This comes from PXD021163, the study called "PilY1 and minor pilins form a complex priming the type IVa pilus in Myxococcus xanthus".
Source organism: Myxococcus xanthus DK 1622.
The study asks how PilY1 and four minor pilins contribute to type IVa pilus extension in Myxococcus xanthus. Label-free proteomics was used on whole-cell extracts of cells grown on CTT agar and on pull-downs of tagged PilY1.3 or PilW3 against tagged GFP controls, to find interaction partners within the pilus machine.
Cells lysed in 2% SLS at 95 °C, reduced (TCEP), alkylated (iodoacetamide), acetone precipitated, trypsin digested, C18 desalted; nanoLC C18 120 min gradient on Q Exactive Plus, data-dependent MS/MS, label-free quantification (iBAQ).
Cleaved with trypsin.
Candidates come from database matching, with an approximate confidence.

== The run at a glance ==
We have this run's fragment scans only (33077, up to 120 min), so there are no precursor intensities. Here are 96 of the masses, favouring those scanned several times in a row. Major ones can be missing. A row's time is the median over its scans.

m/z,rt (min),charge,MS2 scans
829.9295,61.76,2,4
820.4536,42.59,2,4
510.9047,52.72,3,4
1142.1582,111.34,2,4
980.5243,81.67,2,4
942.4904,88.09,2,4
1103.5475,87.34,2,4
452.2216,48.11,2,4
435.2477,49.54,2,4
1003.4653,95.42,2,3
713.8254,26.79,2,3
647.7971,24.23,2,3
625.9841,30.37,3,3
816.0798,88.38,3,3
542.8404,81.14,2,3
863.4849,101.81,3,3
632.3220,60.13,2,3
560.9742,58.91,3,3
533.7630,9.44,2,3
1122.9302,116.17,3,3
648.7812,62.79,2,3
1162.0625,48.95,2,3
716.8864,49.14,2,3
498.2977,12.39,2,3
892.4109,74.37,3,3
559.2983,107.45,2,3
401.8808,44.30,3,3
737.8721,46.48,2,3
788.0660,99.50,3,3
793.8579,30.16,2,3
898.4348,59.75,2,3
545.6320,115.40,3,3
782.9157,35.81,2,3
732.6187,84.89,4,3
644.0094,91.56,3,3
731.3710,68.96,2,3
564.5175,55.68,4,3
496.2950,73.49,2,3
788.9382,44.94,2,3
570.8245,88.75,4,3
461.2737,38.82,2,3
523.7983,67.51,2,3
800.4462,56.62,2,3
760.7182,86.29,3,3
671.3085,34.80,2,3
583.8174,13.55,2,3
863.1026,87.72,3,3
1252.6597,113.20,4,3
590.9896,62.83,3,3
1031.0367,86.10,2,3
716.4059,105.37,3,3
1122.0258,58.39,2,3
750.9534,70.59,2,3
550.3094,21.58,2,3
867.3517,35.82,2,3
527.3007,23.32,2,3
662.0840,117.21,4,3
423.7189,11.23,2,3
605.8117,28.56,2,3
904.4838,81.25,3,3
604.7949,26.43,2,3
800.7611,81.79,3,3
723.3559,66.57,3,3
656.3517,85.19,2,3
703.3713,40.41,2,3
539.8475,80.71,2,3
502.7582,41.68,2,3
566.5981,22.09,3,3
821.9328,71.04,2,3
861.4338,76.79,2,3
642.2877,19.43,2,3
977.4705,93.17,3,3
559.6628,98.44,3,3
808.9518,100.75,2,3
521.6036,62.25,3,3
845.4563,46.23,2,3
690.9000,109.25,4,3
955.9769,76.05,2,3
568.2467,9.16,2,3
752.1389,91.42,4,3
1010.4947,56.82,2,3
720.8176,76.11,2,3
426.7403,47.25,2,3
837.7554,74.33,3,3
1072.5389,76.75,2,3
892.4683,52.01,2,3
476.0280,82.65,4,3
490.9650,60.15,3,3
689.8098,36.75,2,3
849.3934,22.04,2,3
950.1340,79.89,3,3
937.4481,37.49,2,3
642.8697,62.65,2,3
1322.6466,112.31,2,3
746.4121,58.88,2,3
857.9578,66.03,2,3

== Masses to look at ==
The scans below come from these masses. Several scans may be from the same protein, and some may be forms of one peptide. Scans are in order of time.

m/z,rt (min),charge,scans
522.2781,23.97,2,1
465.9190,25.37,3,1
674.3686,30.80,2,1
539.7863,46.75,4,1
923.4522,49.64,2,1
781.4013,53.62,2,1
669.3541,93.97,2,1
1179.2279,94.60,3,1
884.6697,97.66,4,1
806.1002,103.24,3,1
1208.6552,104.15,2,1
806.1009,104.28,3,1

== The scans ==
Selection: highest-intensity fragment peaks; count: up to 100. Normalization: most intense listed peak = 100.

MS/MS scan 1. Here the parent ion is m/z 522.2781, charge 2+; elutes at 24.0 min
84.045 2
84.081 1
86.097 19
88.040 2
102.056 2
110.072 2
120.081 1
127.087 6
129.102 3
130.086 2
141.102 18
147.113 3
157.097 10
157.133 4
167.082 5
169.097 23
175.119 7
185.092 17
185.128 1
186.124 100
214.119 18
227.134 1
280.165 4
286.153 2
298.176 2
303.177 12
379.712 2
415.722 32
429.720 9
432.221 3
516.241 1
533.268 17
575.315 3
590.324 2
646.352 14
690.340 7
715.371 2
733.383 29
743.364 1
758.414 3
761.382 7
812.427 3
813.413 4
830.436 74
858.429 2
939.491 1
Peptide: NVPSITEQR 0.99
From: Lipoprotein (MXAN_2792, Q1D8L4)
Fragment ions:
imm E-18 84.045
imm L/I 86.097
imm E 102.056
internal PS-28 157.097
internal PS-18 167.082
y1 175.119
internal PS 185.092
a2 186.124
b2 214.119
internal PSI-18 280.165
y2-17 286.153
internal PSI 298.176
y2 303.177
y7(2+) 415.722
y3 432.221
y4-17 516.241
y4 533.268
y5 646.352
y6-18 715.371
y6 733.383
y7-18 812.427
y7-17 813.413
y7 830.436

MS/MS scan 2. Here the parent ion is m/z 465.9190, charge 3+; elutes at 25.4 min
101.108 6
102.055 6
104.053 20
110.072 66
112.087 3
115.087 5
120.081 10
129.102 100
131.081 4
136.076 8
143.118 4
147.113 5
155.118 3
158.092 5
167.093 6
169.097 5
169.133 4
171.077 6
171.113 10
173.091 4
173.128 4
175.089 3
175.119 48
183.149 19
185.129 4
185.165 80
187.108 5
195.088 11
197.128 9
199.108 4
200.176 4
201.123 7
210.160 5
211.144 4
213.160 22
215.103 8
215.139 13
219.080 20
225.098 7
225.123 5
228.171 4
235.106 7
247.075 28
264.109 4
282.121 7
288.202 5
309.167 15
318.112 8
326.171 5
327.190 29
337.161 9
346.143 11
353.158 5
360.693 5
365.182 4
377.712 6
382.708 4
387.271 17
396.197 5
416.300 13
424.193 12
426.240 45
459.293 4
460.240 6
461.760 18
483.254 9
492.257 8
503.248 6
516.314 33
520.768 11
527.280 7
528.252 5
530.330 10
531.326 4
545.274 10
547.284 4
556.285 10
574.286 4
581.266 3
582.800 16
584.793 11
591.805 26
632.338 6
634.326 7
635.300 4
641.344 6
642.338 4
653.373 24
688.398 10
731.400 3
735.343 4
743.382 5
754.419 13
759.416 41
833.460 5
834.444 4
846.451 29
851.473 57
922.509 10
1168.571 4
Peptide: KVDMAPTHEVLR 0.99
From: Lipoprotein (MXAN_2792, Q1D8L4)
Fragment ions:
a1 101.108
imm E 102.055
imm M 104.053
imm H 110.072
imm R-17 112.087
y1-17 158.092
y1 175.119
a2 200.176
b2-18 210.160
b2-17 211.144
b2 228.171
y2 288.202
internal DMA 318.112
b3-17 326.171
y5(2+) 327.190
internal VDM 346.143
y6(2+) 377.712
y3 387.271
y7(2+) 426.240
precursor-17(3+) 460.240
y8(2+) 461.760
y4 516.314
y9(2+) 527.280
b5-17 528.252
b5 545.274
y10(2+) 584.793
y11(2+) 634.326
y5 653.373
b7 743.382
y6 754.419
y7-18 833.460
y7-17 834.444
y7 851.473
y8 922.509
y10 1168.571

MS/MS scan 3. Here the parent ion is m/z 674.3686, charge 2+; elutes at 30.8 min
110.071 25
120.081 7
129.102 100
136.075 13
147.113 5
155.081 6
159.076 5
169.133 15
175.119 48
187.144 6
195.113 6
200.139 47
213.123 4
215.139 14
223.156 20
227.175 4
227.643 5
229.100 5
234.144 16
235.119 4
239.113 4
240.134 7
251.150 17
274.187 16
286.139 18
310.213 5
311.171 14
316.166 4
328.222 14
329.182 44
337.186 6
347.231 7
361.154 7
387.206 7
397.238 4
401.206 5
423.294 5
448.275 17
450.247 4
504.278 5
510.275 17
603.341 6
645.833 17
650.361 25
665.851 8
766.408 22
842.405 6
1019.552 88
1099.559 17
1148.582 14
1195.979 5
Peptide: AKEPGVYVTEVR 0.99
From: NHL repeat domain protein (MXAN_2873, Q1D8D9)
Fragment ions:
imm Y 136.075
internal PG 155.081
y1 175.119
b2 200.139
y2 274.187
b3-18 311.171
b3 329.182
y4 504.278
y9(2+) 510.275
y5 603.341
precursor-17(2+) 665.851
y6 766.408
y9 1019.552
y10 1148.582

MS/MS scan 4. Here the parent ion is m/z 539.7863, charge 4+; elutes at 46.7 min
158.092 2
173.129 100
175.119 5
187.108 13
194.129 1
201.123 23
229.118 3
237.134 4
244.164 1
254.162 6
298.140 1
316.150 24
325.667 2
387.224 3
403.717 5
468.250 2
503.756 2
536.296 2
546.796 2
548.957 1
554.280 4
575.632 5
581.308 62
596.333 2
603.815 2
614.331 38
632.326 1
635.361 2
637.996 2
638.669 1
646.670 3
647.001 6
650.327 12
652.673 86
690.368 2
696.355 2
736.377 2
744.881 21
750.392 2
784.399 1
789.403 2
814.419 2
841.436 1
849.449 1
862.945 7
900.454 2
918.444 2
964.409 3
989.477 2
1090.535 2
Peptide: SLDVPRPGQVTAERPSFSGR 0.99
From: Lipoprotein (MXAN_2792, Q1D8L4)
Fragment ions:
y1-17 158.092
a2 173.129
y1 175.119
b2 201.123
internal LD 229.118
internal PR 254.162
b3-18 298.140
b3 316.150
y6(2+) 325.667
y7(2+) 403.717
y9(2+) 503.756
internal PRPGQ 536.296
y15(3+) 548.957
y10(2+) 554.280
y16(3+) 581.308
y11(2+) 603.815
y17(3+) 614.331
internal PRPGQV 635.361
y6 650.327
y18(3+) 652.673
y19(3+) 690.368
y13(2+) 696.355
y14(2+) 744.881
y7-17 789.403
y15-17(2+) 814.419
y16-17(2+) 862.945
y8-17 918.444
y9-17 989.477
y10-17 1090.535

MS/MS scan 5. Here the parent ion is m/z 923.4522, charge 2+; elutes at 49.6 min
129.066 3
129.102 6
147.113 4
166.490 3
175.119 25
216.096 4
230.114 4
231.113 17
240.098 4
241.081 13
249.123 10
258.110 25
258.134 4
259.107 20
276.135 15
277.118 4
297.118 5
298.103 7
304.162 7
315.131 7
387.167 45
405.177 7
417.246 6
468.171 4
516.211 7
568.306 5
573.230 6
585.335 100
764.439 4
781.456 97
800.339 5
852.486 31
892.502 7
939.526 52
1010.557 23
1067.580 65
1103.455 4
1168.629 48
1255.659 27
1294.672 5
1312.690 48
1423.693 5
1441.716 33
Peptide: EFQEGSTGASAPVPALER 0.99
From: Lipoprotein (MXAN_2792, Q1D8L4)
Fragment ions:
internal GA 129.066
y1 175.119
internal GAS 216.096
internal TGA 230.114
internal QE-18 240.098
a2 249.123
internal QE 258.110
b2-18 259.107
internal FQ 276.135
b2 277.118
internal QEG-18 297.118
y2 304.162
internal QEG 315.131
b3-18 387.167
b3 405.177
y3 417.246
b4-18 516.211
y5-17 568.306
b5-18 573.230
y5 585.335
y7 781.456
y8 852.486
y9 939.526
y10 1010.557
y11 1067.580
y12 1168.629
y13 1255.659
y14-18 1294.672
y14 1312.690
y15 1441.716

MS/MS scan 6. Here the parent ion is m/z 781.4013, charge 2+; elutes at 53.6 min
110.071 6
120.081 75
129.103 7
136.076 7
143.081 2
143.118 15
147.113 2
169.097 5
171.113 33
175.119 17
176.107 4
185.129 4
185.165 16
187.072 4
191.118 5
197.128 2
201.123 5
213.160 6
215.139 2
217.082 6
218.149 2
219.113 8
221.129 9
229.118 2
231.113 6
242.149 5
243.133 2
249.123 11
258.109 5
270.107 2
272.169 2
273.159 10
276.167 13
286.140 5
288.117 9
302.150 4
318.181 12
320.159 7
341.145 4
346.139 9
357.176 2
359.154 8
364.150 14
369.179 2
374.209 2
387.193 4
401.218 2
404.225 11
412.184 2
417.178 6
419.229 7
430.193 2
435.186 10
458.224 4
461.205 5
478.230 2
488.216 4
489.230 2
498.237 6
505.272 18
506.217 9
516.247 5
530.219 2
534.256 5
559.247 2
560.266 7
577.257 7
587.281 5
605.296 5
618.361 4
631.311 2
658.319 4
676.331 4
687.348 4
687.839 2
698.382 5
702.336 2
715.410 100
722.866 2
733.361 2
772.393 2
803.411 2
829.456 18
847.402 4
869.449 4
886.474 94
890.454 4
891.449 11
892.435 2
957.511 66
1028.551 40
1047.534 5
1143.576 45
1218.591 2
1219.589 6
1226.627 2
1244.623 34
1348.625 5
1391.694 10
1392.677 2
Peptide: VAFTDAAGNPLTQTR 0.99
From: Lipoprotein (MXAN_2792, Q1D8L4)
Fragment ions:
imm F 120.081
internal AA 143.081
a2 143.118
b2 171.113
y1 175.119
internal DA 187.072
internal AF-28 191.118
internal LT-18 197.128
internal LT 215.139
internal TD 217.082
internal AF 219.113
internal FT-28 221.129
internal FT-18 231.113
internal FT 249.123
internal DAA 258.109
internal TDA-18 270.107
y2 276.167
internal TDA 288.117
internal AFT-18 302.150
b3 318.181
internal AFT 320.159
internal FTD-18 346.139
internal TDAA 359.154
internal FTD 364.150
b4-18 401.218
y3 404.225
b4 419.229
internal AFTD 435.186
y4 505.272
b5-18 516.247
b5 534.256
b6-18 587.281
b6 605.296
y5 618.361
b7-18 658.319
b7 676.331
y13-18(2+) 687.348
y13-17(2+) 687.839
y6-17 698.382
y6 715.410
y14-18(2+) 722.866
precursor-18(2+) 772.393
y7 829.456
b9 847.402
y8-17 869.449
y8 886.474
y9 957.511
y10 1028.551
y11 1143.576
y12 1244.623
y13 1391.694

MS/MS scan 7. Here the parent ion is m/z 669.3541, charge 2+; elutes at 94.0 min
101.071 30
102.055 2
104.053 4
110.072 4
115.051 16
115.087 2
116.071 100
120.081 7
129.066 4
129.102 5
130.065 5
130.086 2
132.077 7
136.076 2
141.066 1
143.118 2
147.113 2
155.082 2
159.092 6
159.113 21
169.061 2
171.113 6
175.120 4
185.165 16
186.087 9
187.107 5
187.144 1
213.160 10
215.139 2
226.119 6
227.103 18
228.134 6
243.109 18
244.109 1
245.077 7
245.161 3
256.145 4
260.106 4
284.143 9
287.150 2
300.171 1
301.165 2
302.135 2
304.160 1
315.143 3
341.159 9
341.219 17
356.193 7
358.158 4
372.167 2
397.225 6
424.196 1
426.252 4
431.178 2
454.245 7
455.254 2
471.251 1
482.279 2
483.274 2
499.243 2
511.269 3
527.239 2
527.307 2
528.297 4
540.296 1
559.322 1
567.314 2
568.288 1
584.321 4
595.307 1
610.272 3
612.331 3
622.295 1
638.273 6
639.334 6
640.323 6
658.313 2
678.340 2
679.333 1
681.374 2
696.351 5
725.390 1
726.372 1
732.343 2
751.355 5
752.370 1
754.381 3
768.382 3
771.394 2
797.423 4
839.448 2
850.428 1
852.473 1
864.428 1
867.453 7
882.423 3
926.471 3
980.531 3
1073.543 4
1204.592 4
Peptide: IVQWGPWLGGQP 0.99
From: Lipoprotein (MXAN_2792, Q1D8L4)
Fragment ions:
imm Q 101.071
y1 116.071
imm W 159.092
a2 185.165
b2 213.160
y2-18 226.119
y2-17 227.103
internal LGG 228.134
internal GGQ 243.109
internal WGP 341.159
b3 341.219
internal LGGQ 356.193
internal QWG 372.167
internal PWL 397.225
internal GPWL 454.245
y5 471.251
internal PWLGG 511.269
internal WGPW 527.239
b4 527.307
b5 584.321
b6 681.374
y7 754.381
b7-17 850.428
b7 867.453
b8 980.531

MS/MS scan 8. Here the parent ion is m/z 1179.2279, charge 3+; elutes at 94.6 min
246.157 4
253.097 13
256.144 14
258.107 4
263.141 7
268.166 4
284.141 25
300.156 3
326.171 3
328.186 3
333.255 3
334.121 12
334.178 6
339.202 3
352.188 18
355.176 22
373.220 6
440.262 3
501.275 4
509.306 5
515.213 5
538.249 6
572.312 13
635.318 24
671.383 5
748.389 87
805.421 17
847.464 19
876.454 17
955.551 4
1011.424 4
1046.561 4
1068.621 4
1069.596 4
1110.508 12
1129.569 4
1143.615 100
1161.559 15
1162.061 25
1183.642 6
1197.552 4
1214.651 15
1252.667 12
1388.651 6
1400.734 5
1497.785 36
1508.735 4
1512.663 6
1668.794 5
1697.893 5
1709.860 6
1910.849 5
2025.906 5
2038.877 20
Peptide: TEDLEGTQHVFMDTYAAEPWAPGLAGLPYEAR 0.90
From: Lipoprotein (MXAN_2792, Q1D8L4)
Fragment ions:
y2 246.157
internal PW-28 256.144
internal PGL 268.166
internal PW 284.141
internal LEG 300.156
internal APGL 339.202
internal PWA 355.176
internal PGLAGL 509.306
y11(2+) 572.312
y5 635.318
y6 748.389
y7 805.421
y8 876.454
b9 1011.424
y10 1046.561
b10 1110.508
y11 1143.615
y12 1214.651
y13 1400.734
y14 1497.785
b18 2038.877

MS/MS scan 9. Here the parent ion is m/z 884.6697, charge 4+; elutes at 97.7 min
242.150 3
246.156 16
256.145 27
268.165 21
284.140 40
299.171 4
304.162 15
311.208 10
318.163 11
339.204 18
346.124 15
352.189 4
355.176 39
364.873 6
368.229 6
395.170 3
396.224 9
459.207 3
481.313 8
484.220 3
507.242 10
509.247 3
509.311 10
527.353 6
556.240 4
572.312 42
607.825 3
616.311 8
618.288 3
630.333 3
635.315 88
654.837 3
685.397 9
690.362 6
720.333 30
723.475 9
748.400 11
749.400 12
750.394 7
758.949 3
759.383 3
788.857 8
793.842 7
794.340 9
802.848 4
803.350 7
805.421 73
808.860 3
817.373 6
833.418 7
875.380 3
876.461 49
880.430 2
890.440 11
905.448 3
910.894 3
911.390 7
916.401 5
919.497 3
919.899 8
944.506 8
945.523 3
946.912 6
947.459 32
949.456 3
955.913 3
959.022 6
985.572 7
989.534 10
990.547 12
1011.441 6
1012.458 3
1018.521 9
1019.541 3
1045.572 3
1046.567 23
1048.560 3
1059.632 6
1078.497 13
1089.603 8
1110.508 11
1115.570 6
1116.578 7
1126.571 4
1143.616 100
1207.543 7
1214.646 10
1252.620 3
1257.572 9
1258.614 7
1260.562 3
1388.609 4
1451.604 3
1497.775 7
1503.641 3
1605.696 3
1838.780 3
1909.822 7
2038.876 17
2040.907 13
Same neutral mass as scan 8, in a different charge state, but 3 min later. Recurring here: scan 8's y6, y7, y8, y10, y11, y11(2+), y12 and y14.
Peptide: TEDLEGTQHVFMDTYAAEPWAPGLAGLPYEAR 0.99
From: Lipoprotein (MXAN_2792, Q1D8L4)
Fragment ions:
internal GLA 242.150
y2 246.156
internal PW-28 256.145
internal PGL 268.165
internal PW 284.140
internal GLAG 299.171
y5(2+) 318.163
internal APGL 339.204
b3 346.124
internal PWA 355.176
internal PGLAG 396.224
b4 459.207
internal AEPW 484.220
internal PGLAGL 509.311
y11(2+) 572.312
y12(2+) 607.825
y5-17 618.288
y5 635.315
y6 748.400
y14(2+) 749.400
b14-18(2+) 793.842
b14-17(2+) 794.340
b14(2+) 802.848
y7 805.421
b15-18(2+) 875.380
y8 876.461
b16-18(2+) 910.894
b16-17(2+) 911.390
b16(2+) 919.899
b17-17(2+) 946.912
y9 989.534
b9 1011.441
y10 1046.567
b10 1110.508
y11-17 1126.571
y11 1143.616
y12 1214.646
b11 1257.572
b12 1388.609
y14 1497.775
b13 1503.641
b16 1838.780
b17 1909.822
b18 2038.876

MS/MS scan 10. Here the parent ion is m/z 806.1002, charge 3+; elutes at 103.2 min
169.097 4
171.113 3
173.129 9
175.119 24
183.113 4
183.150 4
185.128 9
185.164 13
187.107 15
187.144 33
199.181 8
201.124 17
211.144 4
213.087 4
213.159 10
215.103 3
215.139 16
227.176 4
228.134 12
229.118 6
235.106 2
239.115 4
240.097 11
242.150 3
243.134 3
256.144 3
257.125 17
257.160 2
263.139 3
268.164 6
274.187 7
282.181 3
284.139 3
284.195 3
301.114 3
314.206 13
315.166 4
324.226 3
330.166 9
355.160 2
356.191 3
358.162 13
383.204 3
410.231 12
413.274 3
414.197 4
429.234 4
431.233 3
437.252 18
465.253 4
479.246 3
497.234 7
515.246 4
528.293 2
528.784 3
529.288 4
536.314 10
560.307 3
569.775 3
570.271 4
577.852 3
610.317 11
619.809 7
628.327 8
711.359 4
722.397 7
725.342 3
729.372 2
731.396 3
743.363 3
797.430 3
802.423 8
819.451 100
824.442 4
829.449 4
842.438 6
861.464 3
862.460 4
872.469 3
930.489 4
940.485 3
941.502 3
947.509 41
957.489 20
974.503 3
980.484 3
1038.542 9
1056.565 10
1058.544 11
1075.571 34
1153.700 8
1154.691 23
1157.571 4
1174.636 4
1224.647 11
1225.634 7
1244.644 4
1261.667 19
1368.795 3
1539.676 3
Peptide: TLDGQLTLDVVSVQQPWVYVR 0.99
From: Lipoprotein (MXAN_2792, Q1D8L4)
Fragment ions:
internal VS-18 169.097
y1 175.119
internal VS 187.107
a2 187.144
internal LD-28 201.124
internal DV 215.103
b2 215.139
internal VQ 228.134
internal LD 229.118
internal QL 242.150
internal PW-28 256.144
internal QQ 257.125
y2-17 257.160
internal VY 263.139
y2 274.187
internal PW 284.139
internal DGQ 301.114
internal SVQ 315.166
b3 330.166
internal VQQ 356.191
y6(2+) 410.231
internal LDGQ 414.197
internal TLDV 429.234
y3 437.252
b5-18 497.234
b5 515.246
y4 536.314
b6-18 610.317
b6 628.327
y5 722.397
b7 729.372
y6-17 802.423
y6 819.451
y7-17 930.489
y7 947.509
b9 957.489
b10-18 1038.542
b10 1056.565
y8-17 1058.544
y8 1075.571
y9 1174.636
b12-18 1224.647
b12-17 1225.634
y10-17 1244.644
y10 1261.667

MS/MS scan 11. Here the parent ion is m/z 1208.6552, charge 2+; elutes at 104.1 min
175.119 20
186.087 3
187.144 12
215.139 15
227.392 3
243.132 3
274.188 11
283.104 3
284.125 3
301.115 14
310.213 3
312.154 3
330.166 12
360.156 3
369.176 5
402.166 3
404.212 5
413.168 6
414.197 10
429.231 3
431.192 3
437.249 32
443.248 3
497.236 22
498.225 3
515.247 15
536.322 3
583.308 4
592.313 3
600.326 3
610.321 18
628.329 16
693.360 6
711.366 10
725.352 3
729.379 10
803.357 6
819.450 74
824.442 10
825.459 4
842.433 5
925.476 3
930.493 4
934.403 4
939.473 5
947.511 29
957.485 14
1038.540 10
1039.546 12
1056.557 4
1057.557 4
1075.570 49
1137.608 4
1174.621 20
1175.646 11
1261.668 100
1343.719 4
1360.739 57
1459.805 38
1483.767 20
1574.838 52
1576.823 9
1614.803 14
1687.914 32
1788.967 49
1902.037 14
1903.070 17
The same neutral mass as scan 10, in a different charge state. Recurring here: that scan's y1, y2, y3, y4, y6, y7, y8 and y10.
Peptide: TLDGQLTLDVVSVQQPWVYVR 0.90
From: Lipoprotein (MXAN_2792, Q1D8L4)
Fragment ions:
y1 175.119
internal GQ 186.087
a2 187.144
b2 215.139
y2 274.188
internal DGQ 301.115
b3-18 312.154
b3 330.166
b4-18 369.176
internal LDGQ 414.197
internal TLDV 429.231
y3 437.249
internal LTLD 443.248
b5-18 497.236
b5-17 498.225
b5 515.247
y4 536.322
b6-18 610.321
b6 628.329
b7-18 711.366
b7 729.379
y6 819.450
y7-17 930.493
b9-18 939.473
y7 947.511
b9 957.485
b10-18 1038.540
b10-18 13C 1039.546
b10 1056.557
b10 13C 1057.557
y8 1075.570
b11-18 1137.608
y10 1261.668
y11-17 1343.719
y11 1360.739
y12 1459.805
y13 1574.838
y14 1687.914
y15 1788.967
y16 1902.037

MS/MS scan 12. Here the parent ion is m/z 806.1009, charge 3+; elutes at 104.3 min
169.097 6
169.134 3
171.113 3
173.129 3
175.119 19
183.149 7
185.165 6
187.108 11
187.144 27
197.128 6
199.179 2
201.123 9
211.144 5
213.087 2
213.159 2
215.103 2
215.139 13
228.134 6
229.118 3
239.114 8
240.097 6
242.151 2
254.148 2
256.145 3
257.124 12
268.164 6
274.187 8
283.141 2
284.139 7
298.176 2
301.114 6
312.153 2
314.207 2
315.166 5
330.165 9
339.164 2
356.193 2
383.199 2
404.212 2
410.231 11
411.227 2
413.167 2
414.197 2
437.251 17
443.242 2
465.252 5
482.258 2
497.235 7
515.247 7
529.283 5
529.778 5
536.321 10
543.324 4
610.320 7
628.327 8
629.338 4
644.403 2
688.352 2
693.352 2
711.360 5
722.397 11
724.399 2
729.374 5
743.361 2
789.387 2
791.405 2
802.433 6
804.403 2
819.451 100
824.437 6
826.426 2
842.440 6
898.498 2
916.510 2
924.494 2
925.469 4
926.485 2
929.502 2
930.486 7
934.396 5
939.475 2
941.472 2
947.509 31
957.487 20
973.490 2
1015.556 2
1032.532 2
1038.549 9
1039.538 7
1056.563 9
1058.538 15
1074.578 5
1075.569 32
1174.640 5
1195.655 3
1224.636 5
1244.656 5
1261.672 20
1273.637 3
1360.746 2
Same precursor as scan 10. Recurring here: that scan's y4, y5, y6, y6(2+), y7, y8, y9 and y10.
Peptide: TLDGQLTLDVVSVQQPWVYVR 0.99
From: Lipoprotein (MXAN_2792, Q1D8L4)
Fragment ions:
internal VS-18 169.097
y1 175.119
internal VS 187.108
a2 187.144
b2-18 197.128
internal LD-28 201.123
internal DV 215.103
b2 215.139
internal VQ 228.134
internal LD 229.118
internal QL 242.151
internal PW-28 256.145
internal QQ 257.124
y2 274.187
internal PW 284.139
internal DGQ 301.114
b3-18 312.153
internal SVQ 315.166
b3 330.165
internal VQQ 356.193
y6(2+) 410.231
internal LDGQ 414.197
y3 437.251
b5-18 497.235
b5 515.247
y8-17(2+) 529.778
y4 536.321
b6-18 610.320
b6 628.327
b7-18 711.360
y5 722.397
b7 729.374
y6-17 802.433
y6 819.451
y7-17 930.486
b9-18 939.475
y7 947.509
b9 957.487
y17(2+) 1015.556
b10-18 1038.549
b10-17 1039.538
b10 1056.563
y8-17 1058.538
y8 1075.569
y9 1174.640
b12-18 1224.636
y10-17 1244.656
y10 1261.672
y11 1360.746

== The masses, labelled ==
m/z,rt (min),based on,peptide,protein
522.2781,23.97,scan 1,NVPSITEQR,Lipoprotein (Q1D8L4)
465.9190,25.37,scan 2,KVDMAPTHEVLR,Lipoprotein (Q1D8L4)
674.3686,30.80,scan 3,AKEPGVYVTEVR,NHL repeat domain protein (Q1D8D9)
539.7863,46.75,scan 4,SLDVPRPGQVTAERPSFSGR,Lipoprotein (Q1D8L4)
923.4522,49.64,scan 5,EFQEGSTGASAPVPALER,Lipoprotein (Q1D8L4)
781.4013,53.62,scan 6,VAFTDAAGNPLTQTR,Lipoprotein (Q1D8L4)
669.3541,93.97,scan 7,IVQWGPWLGGQP,Lipoprotein (Q1D8L4)
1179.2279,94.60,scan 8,TEDLEGTQHVFMDTYAAEPWAPGLAGLPYEAR,Lipoprotein (Q1D8L4)
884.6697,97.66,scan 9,TEDLEGTQHVFMDTYAAEPWAPGLAGLPYEAR,Lipoprotein (Q1D8L4)
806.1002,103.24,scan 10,TLDGQLTLDVVSVQQPWVYVR,Lipoprotein (Q1D8L4)
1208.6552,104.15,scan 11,TLDGQLTLDVVSVQQPWVYVR,Lipoprotein (Q1D8L4)
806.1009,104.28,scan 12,TLDGQLTLDVVSVQQPWVYVR,Lipoprotein (Q1D8L4)

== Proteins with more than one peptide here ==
- Scans 1, 2, 4, 5, 6, 7, 8, 9, 10, 11 and 12: 8 peptides of Lipoprotein (MXAN_2792, Q1D8L4). These scans cover residues 80-115, 131-150, 208-225, 236-247, 316-356 and 381-392 of its 392 residues.